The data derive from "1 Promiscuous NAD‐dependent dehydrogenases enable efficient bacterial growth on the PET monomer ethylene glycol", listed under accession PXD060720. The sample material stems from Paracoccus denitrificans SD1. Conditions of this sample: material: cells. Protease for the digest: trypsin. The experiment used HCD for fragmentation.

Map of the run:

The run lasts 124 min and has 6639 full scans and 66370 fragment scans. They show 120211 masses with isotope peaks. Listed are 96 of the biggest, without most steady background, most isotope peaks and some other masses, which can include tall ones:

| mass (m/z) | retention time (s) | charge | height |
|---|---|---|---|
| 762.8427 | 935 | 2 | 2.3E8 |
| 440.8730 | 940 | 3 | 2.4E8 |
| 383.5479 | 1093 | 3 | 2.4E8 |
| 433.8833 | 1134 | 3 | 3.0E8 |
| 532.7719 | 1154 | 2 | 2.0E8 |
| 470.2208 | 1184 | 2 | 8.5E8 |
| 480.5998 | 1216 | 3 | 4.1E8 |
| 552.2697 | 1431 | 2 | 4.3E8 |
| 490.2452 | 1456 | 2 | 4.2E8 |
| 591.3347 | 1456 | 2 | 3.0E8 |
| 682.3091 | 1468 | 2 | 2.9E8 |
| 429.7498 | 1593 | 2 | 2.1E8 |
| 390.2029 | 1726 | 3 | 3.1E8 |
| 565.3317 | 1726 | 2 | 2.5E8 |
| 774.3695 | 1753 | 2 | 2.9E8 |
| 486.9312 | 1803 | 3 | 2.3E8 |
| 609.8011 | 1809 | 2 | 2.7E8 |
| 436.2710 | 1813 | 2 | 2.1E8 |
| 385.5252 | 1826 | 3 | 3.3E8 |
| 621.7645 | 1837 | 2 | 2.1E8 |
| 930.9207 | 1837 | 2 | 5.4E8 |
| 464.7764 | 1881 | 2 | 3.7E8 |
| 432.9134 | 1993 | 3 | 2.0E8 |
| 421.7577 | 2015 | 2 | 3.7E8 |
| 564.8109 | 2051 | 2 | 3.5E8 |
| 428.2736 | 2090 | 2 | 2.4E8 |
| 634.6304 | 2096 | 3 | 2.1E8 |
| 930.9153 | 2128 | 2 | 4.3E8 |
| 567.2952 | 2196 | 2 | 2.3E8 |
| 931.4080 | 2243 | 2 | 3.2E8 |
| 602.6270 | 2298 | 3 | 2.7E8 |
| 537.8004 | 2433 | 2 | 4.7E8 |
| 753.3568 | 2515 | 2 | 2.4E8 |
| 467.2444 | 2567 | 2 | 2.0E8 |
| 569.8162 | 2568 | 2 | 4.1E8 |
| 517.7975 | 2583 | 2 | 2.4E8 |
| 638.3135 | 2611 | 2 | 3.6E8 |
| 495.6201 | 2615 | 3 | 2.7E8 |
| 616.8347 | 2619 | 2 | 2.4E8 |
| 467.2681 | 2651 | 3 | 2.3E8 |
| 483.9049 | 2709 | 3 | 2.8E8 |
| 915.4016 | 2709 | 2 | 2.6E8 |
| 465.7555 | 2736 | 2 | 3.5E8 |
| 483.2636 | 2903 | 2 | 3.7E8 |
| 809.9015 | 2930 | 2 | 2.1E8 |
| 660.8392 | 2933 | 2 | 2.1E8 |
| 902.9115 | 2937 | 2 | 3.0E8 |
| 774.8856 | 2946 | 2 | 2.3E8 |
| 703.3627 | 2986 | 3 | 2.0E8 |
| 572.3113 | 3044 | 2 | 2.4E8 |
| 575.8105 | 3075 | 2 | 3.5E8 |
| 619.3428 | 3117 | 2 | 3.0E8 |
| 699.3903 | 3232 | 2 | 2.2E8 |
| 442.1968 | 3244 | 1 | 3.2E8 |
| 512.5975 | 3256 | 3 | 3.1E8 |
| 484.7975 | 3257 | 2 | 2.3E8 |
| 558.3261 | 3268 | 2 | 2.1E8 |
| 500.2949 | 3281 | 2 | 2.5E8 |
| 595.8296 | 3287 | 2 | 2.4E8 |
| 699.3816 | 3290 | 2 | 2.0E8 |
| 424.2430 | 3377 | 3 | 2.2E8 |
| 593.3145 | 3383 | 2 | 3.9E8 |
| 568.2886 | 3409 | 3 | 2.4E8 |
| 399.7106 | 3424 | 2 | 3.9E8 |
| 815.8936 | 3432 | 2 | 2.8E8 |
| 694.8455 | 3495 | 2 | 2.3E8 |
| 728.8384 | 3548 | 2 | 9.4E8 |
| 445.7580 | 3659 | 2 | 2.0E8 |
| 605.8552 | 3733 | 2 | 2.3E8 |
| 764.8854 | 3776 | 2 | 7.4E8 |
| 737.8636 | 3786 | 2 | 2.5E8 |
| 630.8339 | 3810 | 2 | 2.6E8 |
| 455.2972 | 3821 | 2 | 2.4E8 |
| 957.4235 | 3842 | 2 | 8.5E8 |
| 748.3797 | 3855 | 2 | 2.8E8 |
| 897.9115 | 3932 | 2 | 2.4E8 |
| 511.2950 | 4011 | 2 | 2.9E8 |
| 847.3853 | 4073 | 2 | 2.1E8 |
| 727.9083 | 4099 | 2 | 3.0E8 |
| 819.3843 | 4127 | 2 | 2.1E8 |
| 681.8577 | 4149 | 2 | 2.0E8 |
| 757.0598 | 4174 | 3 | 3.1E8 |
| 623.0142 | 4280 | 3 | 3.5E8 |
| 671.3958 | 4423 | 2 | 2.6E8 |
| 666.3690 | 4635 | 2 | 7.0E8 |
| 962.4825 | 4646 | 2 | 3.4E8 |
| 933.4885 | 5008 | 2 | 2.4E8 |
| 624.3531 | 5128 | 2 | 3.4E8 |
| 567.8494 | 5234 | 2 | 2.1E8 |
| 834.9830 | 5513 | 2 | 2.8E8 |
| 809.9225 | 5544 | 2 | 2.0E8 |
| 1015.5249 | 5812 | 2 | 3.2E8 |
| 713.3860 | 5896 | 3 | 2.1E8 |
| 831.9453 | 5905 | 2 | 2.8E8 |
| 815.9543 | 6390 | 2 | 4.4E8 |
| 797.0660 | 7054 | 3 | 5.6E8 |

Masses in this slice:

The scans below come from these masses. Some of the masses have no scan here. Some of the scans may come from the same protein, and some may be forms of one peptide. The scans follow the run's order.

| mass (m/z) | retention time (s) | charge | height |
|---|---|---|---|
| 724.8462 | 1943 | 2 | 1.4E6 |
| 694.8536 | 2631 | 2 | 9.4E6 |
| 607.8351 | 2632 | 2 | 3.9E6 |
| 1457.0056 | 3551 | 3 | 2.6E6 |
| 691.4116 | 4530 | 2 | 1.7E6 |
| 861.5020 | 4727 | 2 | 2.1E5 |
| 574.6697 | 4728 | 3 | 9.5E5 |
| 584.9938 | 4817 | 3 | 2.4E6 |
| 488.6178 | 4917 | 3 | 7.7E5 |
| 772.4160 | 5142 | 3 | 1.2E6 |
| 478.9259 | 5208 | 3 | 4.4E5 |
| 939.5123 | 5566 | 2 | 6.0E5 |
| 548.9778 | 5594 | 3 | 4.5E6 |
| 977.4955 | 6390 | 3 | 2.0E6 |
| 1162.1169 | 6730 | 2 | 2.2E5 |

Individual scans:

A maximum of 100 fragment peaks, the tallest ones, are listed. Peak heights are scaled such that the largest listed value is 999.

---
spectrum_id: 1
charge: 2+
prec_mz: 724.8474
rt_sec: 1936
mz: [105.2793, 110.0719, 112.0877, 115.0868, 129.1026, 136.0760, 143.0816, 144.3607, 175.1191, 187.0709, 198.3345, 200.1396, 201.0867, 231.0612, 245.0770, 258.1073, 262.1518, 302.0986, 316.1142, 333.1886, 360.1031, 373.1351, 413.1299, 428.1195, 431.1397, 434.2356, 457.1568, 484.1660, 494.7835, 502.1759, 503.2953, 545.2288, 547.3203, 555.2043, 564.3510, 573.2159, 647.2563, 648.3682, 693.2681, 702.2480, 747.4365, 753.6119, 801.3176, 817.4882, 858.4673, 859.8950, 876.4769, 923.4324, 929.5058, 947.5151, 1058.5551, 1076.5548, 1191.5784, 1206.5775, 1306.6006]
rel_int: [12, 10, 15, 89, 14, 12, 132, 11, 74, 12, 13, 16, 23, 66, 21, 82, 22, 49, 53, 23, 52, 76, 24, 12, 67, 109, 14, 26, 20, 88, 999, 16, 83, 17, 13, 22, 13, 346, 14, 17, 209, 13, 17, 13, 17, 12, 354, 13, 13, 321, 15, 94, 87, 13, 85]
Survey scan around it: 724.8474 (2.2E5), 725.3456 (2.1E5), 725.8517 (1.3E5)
Assignment: AADDEAEVTLTASR
Chance of being right: 99%
Source protein: Sterol-binding domain protein (Pden_1830, A1B333)
Matched peaks: 112.0877 [R-NH3 immonium], 115.0868 [a2], 143.0816 [b2], 175.1191 [y1], 187.0709 [internal AD], 201.0867 [internal EA], 231.0612 [internal DD], 245.0770 [internal DE], 258.1073 [b3], 262.1518 [y2], 302.0986 [internal ADD], 316.1142 [internal DEA], 333.1886 [y3], 360.1031 [internal DDE], 373.1351 [b4], 431.1397 [internal ADDE], 434.2356 [y4], 484.1660 [b5-H2O], 502.1759 [b5], 547.3203 [y5], 555.2043 [b6-H2O], 573.2159 [b6], 648.3682 [y6], 702.2480 [b7], 747.4365 [y7], 801.3176 [b8], 858.4673 [y8-H2O], 876.4769 [y8], 929.5058 [y9-H2O], 947.5151 [y9], 1058.5551 [y10-H2O], 1076.5548 [y10], 1191.5784 [y11], 1306.6006 [y12]

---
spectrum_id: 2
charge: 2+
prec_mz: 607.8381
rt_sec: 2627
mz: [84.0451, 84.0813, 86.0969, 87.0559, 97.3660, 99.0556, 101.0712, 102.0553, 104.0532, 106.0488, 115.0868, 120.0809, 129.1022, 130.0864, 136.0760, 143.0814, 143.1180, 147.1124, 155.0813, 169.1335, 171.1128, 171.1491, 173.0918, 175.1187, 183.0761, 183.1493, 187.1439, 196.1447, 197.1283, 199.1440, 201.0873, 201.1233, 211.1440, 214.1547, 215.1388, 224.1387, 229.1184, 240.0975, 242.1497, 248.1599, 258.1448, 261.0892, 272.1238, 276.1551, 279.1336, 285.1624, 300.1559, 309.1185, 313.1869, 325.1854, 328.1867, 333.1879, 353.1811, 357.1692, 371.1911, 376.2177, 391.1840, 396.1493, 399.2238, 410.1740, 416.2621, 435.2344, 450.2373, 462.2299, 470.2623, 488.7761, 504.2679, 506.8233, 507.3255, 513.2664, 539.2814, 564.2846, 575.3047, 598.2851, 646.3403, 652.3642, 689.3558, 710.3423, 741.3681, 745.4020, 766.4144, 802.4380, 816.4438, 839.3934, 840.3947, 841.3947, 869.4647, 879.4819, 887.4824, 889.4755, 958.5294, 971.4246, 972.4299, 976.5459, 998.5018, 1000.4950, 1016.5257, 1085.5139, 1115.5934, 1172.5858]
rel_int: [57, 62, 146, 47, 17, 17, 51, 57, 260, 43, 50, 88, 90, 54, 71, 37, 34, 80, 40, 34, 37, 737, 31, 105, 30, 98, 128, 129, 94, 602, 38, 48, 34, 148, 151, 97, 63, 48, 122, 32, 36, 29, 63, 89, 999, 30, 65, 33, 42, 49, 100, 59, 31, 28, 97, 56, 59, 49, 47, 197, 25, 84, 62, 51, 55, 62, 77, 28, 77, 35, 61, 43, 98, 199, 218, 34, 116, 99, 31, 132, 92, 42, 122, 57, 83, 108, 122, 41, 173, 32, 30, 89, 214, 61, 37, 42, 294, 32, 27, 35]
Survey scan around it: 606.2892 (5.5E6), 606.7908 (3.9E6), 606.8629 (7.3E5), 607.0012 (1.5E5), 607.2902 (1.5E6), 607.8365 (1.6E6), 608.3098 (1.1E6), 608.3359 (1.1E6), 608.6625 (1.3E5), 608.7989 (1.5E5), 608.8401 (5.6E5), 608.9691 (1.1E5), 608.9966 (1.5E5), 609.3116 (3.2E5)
Assignment: VVEAAVAALDEK
Chance of being right: 90%
Source protein: Sterol-binding domain protein (Pden_1830, A1B333)
Matched peaks: 84.0451 [E-H2O immonium], 84.0813 [K-NH3 immonium], 86.0969 [L/I immonium], 102.0553 [E immonium], 129.1022 [y1-H2O], 130.0864 [y1-NH3], 147.1124 [y1], 171.1491 [a2], 199.1440 [b2], 258.1448 [y2-H2O], 272.1238 [internal EAA], 276.1551 [y2], 300.1559 [internal VEA], 313.1869 [internal AAVA], 328.1867 [b3], 371.1911 [internal VEAA], 391.1840 [y3], 399.2238 [b4], 470.2623 [b5], 504.2679 [y4], 575.3047 [y5], 646.3403 [y6], 745.4020 [y7], 816.4438 [y8], 869.4647 [y9-H2O], 887.4824 [y9], 1016.5257 [y10], 1115.5934 [y11]
Probable co-eluting peptide: QLMETFESAR, 2+, precursor 606.29. Ions: 175.1187 [y1], 242.1497 [b2], 333.1879 [y3], 462.2299 [y4], 710.3423 [y6], 839.3934 [y7]

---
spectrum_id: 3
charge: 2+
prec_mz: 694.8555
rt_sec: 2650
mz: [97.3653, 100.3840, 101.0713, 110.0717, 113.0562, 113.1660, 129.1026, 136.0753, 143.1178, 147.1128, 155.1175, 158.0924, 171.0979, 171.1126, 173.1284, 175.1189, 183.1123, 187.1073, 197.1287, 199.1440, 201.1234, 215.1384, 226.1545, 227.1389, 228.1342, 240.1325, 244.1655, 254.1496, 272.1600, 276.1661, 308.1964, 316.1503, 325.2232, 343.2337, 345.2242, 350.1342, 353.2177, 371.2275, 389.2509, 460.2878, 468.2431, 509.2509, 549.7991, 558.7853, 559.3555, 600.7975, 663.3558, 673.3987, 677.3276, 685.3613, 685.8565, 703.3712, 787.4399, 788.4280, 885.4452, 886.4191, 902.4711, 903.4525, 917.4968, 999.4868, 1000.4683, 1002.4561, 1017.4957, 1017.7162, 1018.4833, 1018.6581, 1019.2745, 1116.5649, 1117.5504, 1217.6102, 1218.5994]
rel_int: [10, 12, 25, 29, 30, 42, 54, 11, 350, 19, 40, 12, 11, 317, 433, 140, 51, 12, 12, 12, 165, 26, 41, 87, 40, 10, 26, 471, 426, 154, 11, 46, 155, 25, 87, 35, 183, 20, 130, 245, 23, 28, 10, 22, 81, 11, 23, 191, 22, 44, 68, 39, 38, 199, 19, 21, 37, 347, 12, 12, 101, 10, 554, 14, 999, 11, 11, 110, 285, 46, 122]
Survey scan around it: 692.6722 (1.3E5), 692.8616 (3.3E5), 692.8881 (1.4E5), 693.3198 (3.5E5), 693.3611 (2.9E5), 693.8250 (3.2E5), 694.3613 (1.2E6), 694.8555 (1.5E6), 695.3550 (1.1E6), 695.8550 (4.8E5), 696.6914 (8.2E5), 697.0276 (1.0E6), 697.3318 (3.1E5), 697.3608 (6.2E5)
Assignment: unidentified

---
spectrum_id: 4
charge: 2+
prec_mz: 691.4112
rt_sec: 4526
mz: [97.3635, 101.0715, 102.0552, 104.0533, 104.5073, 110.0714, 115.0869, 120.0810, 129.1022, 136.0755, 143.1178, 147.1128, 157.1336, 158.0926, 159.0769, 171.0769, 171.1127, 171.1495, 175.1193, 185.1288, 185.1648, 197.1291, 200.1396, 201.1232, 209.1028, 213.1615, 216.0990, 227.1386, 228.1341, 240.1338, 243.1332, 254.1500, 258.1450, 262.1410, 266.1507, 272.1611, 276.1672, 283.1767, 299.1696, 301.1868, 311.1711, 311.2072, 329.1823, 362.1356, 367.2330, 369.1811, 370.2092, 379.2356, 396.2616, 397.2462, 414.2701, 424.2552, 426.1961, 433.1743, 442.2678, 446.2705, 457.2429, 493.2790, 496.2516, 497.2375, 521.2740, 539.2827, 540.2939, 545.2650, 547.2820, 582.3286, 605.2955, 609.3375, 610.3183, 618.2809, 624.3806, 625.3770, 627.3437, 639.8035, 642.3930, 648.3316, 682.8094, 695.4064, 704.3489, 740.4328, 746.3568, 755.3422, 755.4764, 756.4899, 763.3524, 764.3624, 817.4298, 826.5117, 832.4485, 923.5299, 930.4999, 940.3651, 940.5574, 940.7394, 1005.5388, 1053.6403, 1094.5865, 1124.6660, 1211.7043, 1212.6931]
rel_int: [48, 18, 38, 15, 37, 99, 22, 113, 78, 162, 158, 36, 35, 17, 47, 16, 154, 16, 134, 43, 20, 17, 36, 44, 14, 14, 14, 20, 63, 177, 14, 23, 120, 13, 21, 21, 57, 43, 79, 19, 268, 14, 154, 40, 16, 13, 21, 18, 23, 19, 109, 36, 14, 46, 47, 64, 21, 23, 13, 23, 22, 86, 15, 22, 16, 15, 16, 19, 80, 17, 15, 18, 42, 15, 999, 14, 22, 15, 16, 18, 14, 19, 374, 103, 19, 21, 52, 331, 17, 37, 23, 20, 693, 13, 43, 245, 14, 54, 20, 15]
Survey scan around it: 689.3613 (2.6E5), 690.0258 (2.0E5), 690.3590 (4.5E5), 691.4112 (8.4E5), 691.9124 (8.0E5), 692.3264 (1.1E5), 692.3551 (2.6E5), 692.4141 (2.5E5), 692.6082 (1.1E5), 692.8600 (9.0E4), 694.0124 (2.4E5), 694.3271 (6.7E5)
Assignment: GLSALNALPVAVTR
Chance of being right: 99%
Source protein: Molybdate ABC transporter, ATPase subunit (Pden_2667, A1B5G0)
Matched peaks: 143.1178 [a2], 157.1336 [internal AL-CO], 158.0926 [y1-NH3], 159.0769 [internal SA], 171.1127 [b2], 175.1193 [y1], 185.1288 [internal AL], 197.1291 [internal PV], 200.1396 [internal LN-CO], 201.1232 [internal LS], 228.1341 [internal LN], 240.1338 [b3-H2O], 254.1500 [internal LSA-H2O], 258.1450 [b3], 272.1611 [internal LSA], 276.1672 [y2], 299.1696 [internal ALN], 301.1868 [a4], 311.1711 [b4-H2O], 329.1823 [b4], 367.2330 [internal PVAV], 370.2092 [internal ALNA], 414.2701 [a5], 424.2552 [b5-H2O], 442.2678 [b5], 446.2705 [y4], 539.2827 [b6-NH3], 609.3375 [b7-H2O], 610.3183 [b7-NH3], 624.3806 [y6-H2O], 625.3770 [y6-NH3], 627.3437 [b7], 642.3930 [y6], 740.4328 [b8], 755.4764 [y7], 826.5117 [y8], 923.5299 [y9-NH3], 940.5574 [y9], 1053.6403 [y10], 1124.6660 [y11], 1211.7043 [y12]

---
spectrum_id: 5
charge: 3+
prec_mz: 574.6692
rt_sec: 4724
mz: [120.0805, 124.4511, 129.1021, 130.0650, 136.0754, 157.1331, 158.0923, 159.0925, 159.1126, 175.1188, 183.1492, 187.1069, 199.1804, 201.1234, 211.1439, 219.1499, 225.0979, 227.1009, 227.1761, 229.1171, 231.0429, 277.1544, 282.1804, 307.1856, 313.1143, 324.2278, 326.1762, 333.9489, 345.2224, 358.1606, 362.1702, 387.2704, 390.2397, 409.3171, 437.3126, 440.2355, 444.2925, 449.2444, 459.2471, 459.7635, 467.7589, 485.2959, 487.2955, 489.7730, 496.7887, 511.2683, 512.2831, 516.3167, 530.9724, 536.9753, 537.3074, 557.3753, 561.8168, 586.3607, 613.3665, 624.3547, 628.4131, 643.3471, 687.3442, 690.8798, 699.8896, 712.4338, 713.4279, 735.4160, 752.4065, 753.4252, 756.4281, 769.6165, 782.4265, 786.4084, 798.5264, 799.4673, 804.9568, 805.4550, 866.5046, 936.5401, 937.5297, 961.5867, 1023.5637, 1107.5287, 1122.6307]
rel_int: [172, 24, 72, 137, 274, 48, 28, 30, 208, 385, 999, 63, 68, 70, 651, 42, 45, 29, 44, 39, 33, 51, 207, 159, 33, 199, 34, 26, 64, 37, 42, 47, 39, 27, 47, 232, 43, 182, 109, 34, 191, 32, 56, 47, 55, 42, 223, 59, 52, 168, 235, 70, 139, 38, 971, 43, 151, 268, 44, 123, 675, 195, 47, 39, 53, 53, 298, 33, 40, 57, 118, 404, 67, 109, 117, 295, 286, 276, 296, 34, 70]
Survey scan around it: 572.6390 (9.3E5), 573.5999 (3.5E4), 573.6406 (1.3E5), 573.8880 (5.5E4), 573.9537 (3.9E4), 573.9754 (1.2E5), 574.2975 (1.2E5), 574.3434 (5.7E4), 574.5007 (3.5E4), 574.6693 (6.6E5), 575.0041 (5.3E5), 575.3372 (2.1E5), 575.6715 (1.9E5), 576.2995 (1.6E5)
Assignment: LPILYVSHSVPEVLR
Chance of being right: 99%
Source protein: Molybdate ABC transporter, ATPase subunit (Pden_2667, A1B5G0)
Matched peaks: 136.0754 [Y immonium], 158.0923 [y1-NH3], 159.1126 [internal VS-CO], 175.1188 [y1], 183.1492 [a2], 187.1069 [internal VS], 199.1804 [internal IL-CO], 201.1234 [internal EV-CO], 211.1439 [b2], 225.0979 [internal SH], 227.1009 [internal PE], 227.1761 [internal IL], 229.1171 [internal EV], 277.1544 [internal LY], 307.1856 [y5^2+], 324.2278 [b3], 387.2704 [y3], 390.2397 [internal ILY], 409.3171 [a4], 437.3126 [b4], 459.7635 [y8-H2O^2+], 512.2831 [y9^2+], 516.3167 [y4], 536.9753 [y14^3+], 537.3074 [y14^3+ isotope], 561.8168 [y10^2+], 586.3607 [internal PILYV], 613.3665 [y5], 643.3471 [y11^2+], 690.8798 [y12-H2O^2+], 699.8896 [y12^2+], 712.4338 [y6], 756.4281 [y13^2+], 799.4673 [y7], 804.9568 [y14^2+], 805.4550 [y14^2+ isotope], 1023.5637 [y9], 1122.6307 [y10]

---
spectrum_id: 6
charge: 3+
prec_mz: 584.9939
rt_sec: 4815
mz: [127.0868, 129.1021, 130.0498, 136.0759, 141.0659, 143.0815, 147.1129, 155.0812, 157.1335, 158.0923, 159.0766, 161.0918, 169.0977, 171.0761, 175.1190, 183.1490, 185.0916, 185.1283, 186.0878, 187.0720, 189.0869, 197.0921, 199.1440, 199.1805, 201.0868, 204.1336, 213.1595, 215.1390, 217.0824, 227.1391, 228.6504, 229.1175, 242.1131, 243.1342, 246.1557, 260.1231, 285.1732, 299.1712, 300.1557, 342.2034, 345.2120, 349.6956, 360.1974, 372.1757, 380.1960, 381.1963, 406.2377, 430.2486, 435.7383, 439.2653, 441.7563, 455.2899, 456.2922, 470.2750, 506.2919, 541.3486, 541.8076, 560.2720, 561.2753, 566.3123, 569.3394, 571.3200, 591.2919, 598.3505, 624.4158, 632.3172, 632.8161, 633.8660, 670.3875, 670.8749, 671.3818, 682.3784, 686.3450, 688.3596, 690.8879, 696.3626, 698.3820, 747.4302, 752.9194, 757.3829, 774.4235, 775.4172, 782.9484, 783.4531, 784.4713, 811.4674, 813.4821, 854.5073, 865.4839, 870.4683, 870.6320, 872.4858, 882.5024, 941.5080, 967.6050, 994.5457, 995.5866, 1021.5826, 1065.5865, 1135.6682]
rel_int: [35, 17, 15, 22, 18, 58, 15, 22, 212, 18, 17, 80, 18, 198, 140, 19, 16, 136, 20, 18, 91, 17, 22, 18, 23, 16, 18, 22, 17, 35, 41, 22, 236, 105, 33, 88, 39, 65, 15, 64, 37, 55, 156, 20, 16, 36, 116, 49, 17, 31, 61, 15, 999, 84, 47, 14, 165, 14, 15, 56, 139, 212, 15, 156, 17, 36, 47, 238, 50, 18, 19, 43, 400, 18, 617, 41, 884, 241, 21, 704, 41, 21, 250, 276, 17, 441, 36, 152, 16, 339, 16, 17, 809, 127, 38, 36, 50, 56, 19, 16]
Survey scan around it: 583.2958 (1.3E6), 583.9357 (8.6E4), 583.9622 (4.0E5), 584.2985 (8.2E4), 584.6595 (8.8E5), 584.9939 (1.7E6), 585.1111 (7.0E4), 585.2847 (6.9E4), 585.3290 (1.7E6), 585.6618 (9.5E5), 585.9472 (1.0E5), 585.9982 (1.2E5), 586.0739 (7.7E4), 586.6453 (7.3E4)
Assignment: STAINAIAGLLRPDQGR
Chance of being right: 99%
Source protein: Molybdate ABC transporter, ATPase subunit (Pden_2667, A1B5G0)
Matched peaks: 158.0923 [y1-NH3], 161.0918 [a2], 171.0761 [b2-H2O], 175.1190 [y1], 189.0869 [b2], 242.1131 [b3-H2O], 260.1231 [b3], 299.1712 [internal AIN], 360.1974 [y3], 506.2919 [y9^2+], 541.8076 [y10^2+], 598.3505 [y11^2+], 633.8660 [y12^2+], 682.3784 [y13-NH3^2+], 690.8879 [y13^2+], 747.4302 [y14^2+], 782.9484 [y15^2+], 783.4531 [y15^2+ isotope], 994.5457 [y9-NH3], 1065.5865 [y10-NH3]
Probable co-eluting peptide: RLEAVELAIADDPLAR, 3+, precursor 584.66. Ions: 246.1557 [y2], 456.2922 [y4], 470.2750 [b4], 569.3394 [b5], 571.3200 [y5], 686.3450 [y6], 698.3820 [b6], 757.3829 [y7], 811.4674 [b7], 870.4683 [y8], 882.5024 [b8], 941.5080 [y9], 995.5866 [b9]

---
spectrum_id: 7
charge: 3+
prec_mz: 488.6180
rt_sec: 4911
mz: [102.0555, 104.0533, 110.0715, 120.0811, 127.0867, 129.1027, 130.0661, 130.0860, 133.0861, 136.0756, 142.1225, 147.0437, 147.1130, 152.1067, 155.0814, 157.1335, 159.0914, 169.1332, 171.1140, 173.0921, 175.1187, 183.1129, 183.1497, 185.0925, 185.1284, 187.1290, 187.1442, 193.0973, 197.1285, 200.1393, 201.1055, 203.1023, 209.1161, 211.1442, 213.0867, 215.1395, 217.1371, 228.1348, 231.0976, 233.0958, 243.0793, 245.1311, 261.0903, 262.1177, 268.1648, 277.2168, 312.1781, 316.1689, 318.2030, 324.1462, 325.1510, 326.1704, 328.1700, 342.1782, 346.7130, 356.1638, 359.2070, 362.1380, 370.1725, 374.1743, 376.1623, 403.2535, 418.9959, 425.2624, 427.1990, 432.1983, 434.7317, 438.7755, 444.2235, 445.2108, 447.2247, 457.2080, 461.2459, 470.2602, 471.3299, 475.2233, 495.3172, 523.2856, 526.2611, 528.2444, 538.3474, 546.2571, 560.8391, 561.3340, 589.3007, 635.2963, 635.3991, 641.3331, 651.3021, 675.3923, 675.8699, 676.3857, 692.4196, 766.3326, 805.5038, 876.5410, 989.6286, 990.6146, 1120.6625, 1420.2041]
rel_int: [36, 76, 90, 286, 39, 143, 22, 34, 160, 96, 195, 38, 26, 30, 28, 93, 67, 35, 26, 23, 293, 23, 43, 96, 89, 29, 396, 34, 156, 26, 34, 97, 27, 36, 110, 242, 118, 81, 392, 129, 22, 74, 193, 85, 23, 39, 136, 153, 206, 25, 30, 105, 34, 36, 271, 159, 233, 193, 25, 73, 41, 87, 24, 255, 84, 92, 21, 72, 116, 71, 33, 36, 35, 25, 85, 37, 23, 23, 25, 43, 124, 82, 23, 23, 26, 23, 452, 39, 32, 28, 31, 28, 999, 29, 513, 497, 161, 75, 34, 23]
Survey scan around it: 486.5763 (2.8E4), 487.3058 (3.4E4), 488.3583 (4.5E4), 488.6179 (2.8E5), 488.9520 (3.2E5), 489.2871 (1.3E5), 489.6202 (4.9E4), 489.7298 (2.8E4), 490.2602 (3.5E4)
Assignment: ITEMLALGPLLHR
Chance of being right: 99%
Source protein: Molybdate ABC transporter, ATPase subunit (Pden_2667, A1B5G0)
Matched peaks: 102.0555 [E immonium], 104.0533 [M immonium], 110.0715 [H immonium], 127.0867 [internal GP-CO], 155.0814 [internal GP], 157.1335 [internal LA-CO], 171.1140 [internal LG], 175.1187 [y1], 183.1497 [internal PL-CO], 185.1284 [internal LA], 187.1442 [a2], 197.1285 [b2-H2O], 203.1023 [internal TE-CO], 211.1442 [internal PL], 213.0867 [internal TE-H2O], 215.1395 [b2], 217.1371 [internal ML-CO], 231.0976 [internal TE], 233.0958 [internal EM-CO], 243.0793 [internal EM-H2O], 245.1311 [internal ML], 261.0903 [internal EM], 268.1648 [internal LGP], 312.1781 [y2], 316.1689 [internal MLA], 318.2030 [y5^2+], 326.1704 [b3-H2O], 346.7130 [y6^2+], 356.1638 [internal EML-H2O], 362.1380 [internal TEM], 374.1743 [internal EML], 403.2535 [y7^2+], 425.2624 [y3], 438.7755 [y8^2+], 445.2108 [internal EMLA], 447.2247 [a4], 457.2080 [b4-H2O], 475.2233 [b4], 495.3172 [y9^2+], 538.3474 [y4], 560.8391 [y10^2+], 635.3991 [y5], 641.3331 [b6-H2O], 675.3923 [y6-NH3], 692.4196 [y6], 805.5038 [y7], 876.5410 [y8], 989.6286 [y9], 1120.6625 [y10]

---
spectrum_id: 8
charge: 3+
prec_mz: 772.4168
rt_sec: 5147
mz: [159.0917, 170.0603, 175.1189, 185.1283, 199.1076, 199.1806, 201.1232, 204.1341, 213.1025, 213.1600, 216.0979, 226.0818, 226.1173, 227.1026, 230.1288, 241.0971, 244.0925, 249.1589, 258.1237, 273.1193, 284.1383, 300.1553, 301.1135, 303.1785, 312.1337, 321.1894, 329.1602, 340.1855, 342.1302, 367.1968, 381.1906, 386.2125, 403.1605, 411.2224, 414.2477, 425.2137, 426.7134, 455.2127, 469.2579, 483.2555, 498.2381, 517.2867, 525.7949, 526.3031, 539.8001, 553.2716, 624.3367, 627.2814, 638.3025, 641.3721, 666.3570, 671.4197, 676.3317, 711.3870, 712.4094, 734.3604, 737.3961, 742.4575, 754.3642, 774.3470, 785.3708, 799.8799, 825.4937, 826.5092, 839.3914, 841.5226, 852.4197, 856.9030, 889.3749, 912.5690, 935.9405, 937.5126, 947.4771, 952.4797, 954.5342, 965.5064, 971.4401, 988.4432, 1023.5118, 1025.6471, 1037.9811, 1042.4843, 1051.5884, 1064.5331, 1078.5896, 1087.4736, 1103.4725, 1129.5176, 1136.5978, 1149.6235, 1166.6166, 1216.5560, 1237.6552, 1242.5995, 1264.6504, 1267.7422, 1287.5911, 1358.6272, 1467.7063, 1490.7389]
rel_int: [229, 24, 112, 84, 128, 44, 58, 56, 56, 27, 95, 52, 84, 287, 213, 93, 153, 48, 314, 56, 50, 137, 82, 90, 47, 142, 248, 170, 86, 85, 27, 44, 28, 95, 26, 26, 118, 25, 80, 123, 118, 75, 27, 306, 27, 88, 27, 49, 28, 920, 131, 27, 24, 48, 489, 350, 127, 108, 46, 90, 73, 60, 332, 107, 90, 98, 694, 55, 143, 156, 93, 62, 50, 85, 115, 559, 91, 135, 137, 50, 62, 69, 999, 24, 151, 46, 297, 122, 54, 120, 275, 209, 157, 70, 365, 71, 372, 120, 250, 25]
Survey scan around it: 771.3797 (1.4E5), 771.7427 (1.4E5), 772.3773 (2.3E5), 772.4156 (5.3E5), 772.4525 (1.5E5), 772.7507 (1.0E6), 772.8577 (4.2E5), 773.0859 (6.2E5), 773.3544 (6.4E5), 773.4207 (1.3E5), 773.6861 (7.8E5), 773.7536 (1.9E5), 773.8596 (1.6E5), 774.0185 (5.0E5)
Assignment: VTHSGALADILADPELAPQLGAR
Chance of being right: 99%
Source protein: Molybdate ABC transporter, ATPase subunit (Pden_2667, A1B5G0)
Matched peaks: 175.1189 [y1], 185.1283 [internal AL], 199.1076 [internal PE-CO], 201.1232 [b2], 216.0979 [internal SGA], 226.1173 [internal PQ], 227.1026 [internal PE], 300.1553 [internal LAD], 303.1785 [y3], 321.1894 [y6^2+], 340.1855 [internal PEL], 342.1302 [internal DPE], 411.2224 [internal PELA], 425.2137 [b4], 426.7134 [b9^2+], 455.2127 [internal DPEL], 469.2579 [y9-NH3^2+], 483.2555 [b10^2+], 526.3031 [y10^2+], 539.8001 [b11^2+], 553.2716 [b6], 641.3721 [y6], 666.3570 [b7], 712.4094 [y7], 737.3961 [b8], 825.4937 [y8], 852.4197 [b9], 937.5126 [y9-NH3], 954.5342 [y9], 965.5064 [b10], 1051.5884 [y10], 1078.5896 [b11], 1149.6235 [b12], 1166.6166 [y11], 1237.6552 [y12], 1264.6504 [b13], 1490.7389 [b15]
Probable co-eluting peptide: WAALDVDFEMYGK, 2+, precursor 772.86. Ions: 204.1341 [y2], 258.1237 [b2], 329.1602 [b3], 367.1968 [y3], 498.2381 [y4], 627.2814 [y5], 774.3470 [y6], 889.3749 [y7], 988.4432 [y8], 1103.4725 [y9], 1216.5560 [y10], 1287.5911 [y11], 1358.6272 [y12]

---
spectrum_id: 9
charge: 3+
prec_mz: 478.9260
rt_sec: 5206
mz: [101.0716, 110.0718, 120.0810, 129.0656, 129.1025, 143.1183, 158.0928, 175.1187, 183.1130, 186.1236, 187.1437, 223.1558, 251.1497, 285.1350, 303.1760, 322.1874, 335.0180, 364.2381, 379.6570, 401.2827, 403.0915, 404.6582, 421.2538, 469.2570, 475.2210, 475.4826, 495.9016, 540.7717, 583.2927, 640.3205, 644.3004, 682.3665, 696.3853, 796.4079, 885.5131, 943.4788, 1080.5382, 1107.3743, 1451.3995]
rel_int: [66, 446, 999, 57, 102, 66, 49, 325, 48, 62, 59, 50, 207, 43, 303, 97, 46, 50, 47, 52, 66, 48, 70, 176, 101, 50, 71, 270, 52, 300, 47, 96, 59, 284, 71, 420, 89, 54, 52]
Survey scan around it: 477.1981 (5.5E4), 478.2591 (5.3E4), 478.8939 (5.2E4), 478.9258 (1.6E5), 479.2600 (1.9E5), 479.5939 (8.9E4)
Assignment: AGILHFGVGNFFR
Chance of being right: 99%
Source protein: Mannitol dehydrogenase, C-terminal domain (Pden_4177, A1B9P7)
Matched peaks: 101.0716 [a2], 110.0718 [H immonium], 120.0810 [F immonium], 129.0656 [b2], 158.0928 [y1-NH3], 175.1187 [y1], 223.1558 [internal LH-CO], 251.1497 [internal LH], 285.1350 [internal HF], 322.1874 [y2], 421.2538 [internal GILH], 469.2570 [y3], 540.7717 [y9^2+], 583.2927 [y4], 640.3205 [y5], 682.3665 [y12^2+], 696.3853 [b7], 796.4079 [y7], 943.4788 [y8], 1080.5382 [y9]

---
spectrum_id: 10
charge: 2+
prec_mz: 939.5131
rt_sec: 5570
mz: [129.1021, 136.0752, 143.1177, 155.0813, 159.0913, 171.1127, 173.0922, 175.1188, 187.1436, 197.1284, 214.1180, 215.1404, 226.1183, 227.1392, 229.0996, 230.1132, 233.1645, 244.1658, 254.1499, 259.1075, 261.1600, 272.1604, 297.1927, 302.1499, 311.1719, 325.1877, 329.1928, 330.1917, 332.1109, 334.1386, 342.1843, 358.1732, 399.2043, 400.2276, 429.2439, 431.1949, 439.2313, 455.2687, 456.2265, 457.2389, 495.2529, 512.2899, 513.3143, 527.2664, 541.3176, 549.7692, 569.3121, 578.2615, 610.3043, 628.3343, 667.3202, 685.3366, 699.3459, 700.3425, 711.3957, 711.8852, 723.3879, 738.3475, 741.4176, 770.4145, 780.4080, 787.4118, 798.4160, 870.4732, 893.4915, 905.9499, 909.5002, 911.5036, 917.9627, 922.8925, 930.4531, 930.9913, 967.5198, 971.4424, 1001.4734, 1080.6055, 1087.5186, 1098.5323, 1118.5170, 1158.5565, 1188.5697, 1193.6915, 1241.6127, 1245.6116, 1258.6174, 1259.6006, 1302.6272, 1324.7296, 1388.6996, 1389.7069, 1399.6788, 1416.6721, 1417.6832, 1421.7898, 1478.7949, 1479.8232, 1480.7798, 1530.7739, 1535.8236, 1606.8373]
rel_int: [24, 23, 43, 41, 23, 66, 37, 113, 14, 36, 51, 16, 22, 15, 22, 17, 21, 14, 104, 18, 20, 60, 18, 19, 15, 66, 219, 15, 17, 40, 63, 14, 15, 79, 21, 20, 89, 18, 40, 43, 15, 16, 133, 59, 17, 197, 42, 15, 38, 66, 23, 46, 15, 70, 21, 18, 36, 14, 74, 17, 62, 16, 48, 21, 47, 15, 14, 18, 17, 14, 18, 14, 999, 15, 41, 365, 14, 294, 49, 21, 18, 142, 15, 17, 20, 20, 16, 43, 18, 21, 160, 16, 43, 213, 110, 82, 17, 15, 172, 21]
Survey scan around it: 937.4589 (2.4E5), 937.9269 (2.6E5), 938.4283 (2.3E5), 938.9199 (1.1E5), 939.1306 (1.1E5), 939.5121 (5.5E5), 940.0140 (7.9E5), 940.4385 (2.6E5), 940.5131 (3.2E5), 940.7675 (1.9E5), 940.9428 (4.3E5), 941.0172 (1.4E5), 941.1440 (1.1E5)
Assignment: VATAGGPMLLPELDLAPGR
Chance of being right: 99%
Source protein: Molybdate ABC transporter, ATPase subunit (Pden_2667, A1B5G0)
Matched peaks: 143.1177 [a2], 155.0813 [internal GP], 171.1127 [b2], 173.0922 [internal AT], 175.1188 [y1], 226.1183 [internal APG], 229.0996 [internal PM], 230.1132 [internal TAG], 244.1658 [a3], 254.1499 [b3-H2O], 272.1604 [b3], 325.1877 [b4-H2O], 329.1928 [y3], 342.1843 [internal PML], 399.2043 [internal GPML], 400.2276 [y4], 429.2439 [a6], 439.2313 [b6-H2O], 455.2687 [internal PMLL], 457.2389 [b6], 513.3143 [y5], 628.3343 [y6], 667.3202 [b8-H2O], 685.3366 [b8], 711.3957 [y13^2+], 741.4176 [y7], 780.4080 [b9-H2O], 798.4160 [b9], 870.4732 [y8], 893.4915 [b10-H2O], 911.5036 [b10], 930.9913 [parent-NH3^2+], 967.5198 [y9], 1080.6055 [y10], 1193.6915 [y11], 1324.7296 [y12], 1421.7898 [y13], 1478.7949 [b15], 1535.8236 [y15]

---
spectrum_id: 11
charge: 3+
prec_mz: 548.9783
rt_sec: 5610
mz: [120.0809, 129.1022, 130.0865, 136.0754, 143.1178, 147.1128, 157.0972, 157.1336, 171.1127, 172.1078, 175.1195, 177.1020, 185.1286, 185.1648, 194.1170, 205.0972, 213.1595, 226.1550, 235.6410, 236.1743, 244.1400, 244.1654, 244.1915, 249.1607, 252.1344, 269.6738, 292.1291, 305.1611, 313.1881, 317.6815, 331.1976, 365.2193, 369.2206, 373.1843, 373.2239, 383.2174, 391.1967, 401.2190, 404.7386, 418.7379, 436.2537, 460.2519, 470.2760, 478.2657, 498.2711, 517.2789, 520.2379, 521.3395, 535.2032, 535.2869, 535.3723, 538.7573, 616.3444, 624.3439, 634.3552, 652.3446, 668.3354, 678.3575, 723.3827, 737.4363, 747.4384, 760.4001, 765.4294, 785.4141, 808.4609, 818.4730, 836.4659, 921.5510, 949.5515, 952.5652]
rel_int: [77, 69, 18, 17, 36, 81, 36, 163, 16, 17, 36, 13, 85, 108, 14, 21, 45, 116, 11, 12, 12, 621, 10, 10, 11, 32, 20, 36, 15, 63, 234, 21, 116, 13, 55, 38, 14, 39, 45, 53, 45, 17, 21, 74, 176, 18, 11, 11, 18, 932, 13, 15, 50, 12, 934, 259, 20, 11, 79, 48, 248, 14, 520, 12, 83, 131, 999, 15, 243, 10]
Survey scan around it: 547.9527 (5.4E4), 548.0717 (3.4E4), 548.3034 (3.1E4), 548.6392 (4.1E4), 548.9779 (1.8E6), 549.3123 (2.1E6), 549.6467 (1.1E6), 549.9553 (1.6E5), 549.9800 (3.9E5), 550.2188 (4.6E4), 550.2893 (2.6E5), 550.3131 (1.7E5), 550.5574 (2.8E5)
Assignment: unidentified

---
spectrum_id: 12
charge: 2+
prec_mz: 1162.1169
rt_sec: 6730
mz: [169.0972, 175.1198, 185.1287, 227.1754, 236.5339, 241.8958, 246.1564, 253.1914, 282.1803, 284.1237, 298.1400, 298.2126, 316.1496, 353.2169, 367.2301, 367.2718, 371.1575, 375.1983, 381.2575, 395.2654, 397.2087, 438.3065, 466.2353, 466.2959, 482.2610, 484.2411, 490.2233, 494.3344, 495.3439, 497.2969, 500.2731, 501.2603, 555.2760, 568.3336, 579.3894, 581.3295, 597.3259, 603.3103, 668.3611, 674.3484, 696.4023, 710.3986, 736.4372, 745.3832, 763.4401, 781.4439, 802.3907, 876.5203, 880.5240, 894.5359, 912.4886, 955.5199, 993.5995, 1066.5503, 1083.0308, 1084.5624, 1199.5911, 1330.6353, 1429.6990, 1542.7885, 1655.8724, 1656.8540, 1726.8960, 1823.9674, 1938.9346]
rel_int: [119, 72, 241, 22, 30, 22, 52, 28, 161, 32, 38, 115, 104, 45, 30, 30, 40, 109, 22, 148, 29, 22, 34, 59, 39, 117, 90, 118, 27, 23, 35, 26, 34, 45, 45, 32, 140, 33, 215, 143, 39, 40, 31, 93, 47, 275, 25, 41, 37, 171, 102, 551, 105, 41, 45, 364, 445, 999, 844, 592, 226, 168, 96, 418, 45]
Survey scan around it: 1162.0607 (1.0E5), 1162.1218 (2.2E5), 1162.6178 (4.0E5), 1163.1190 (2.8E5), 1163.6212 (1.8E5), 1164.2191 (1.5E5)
Assignment: ALLSDPALLVMDEPLAALDEAR
Chance of being right: 99%
Source protein: Molybdate ABC transporter, ATPase subunit (Pden_2667, A1B5G0)
Matched peaks: 169.0972 [internal PA], 175.1198 [y1], 185.1287 [b2], 227.1754 [internal LL], 246.1564 [y2], 282.1803 [internal PAL], 284.1237 [internal DPA], 298.1400 [internal LSD-H2O], 298.2126 [b3], 316.1496 [internal LSD], 353.2169 [internal PLAA], 367.2301 [b4-H2O], 371.1575 [internal SDPA], 375.1983 [y3], 395.2654 [internal PALL], 397.2087 [internal DPAL], 482.2610 [b5-H2O], 490.2233 [y4], 494.3344 [internal PALLV], 500.2731 [b5], 581.3295 [internal PLAALD], 597.3259 [b6], 603.3103 [y5], 668.3611 [b7], 674.3484 [y6], 745.3832 [y7], 763.4401 [b8-H2O], 781.4439 [b8], 876.5203 [b9-H2O], 894.5359 [b9], 912.4886 [y17^2+], 955.5199 [y9], 993.5995 [b10], 1066.5503 [y10-H2O], 1084.5624 [y10], 1199.5911 [y11], 1330.6353 [y12], 1429.6990 [y13], 1542.7885 [y14], 1655.8724 [y15], 1726.8960 [y16], 1823.9674 [y17]

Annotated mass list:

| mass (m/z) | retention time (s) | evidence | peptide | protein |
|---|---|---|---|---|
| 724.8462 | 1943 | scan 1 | AADDEAEVTLTASR | Sterol-binding domain protein (A1B333) |
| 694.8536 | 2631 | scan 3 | unknown | - |
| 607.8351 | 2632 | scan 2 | VVEAAVAALDEK | Sterol-binding domain protein (A1B333) |
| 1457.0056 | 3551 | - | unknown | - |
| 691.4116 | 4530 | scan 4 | GLSALNALPVAVTR | Molybdate ABC transporter, ATPase subunit (A1B5G0) |
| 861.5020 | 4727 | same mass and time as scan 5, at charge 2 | LPILYVSHSVPEVLR | Molybdate ABC transporter, ATPase subunit (A1B5G0) |
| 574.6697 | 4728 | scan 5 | LPILYVSHSVPEVLR | Molybdate ABC transporter, ATPase subunit (A1B5G0) |
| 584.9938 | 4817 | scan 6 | STAINAIAGLLRPDQGR | Molybdate ABC transporter, ATPase subunit (A1B5G0) |
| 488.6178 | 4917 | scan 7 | ITEMLALGPLLHR | Molybdate ABC transporter, ATPase subunit (A1B5G0) |
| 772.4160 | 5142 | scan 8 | VTHSGALADILADPELAPQLGAR | Molybdate ABC transporter, ATPase subunit (A1B5G0) |
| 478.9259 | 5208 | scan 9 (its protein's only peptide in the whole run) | AGILHFGVGNFFR | Mannitol dehydrogenase, C-terminal domain (A1B9P7) (rests on one peptide) |
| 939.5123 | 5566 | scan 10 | VATAGGPMLLPELDLAPGR | Molybdate ABC transporter, ATPase subunit (A1B5G0) |
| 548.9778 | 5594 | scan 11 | unknown | - |
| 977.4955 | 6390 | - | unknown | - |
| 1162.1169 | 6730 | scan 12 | ALLSDPALLVMDEPLAALDEAR | Molybdate ABC transporter, ATPase subunit (A1B5G0) |

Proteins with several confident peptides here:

- Scans 1 and 2: 2 peptides of Sterol-binding domain protein (Pden_1830, A1B333). These scans cover residues 4-15 and 42-55 of its 94 residues.
- Scans 4, 5, 6, 7, 8, 10 and 12: 7 peptides of Molybdate ABC transporter, ATPase subunit (Pden_2667, A1B5G0). These scans cover residues 37-53, 111-123, 141-162, 179-193, 206-228, 249-267 and 287-300 of its 351 residues.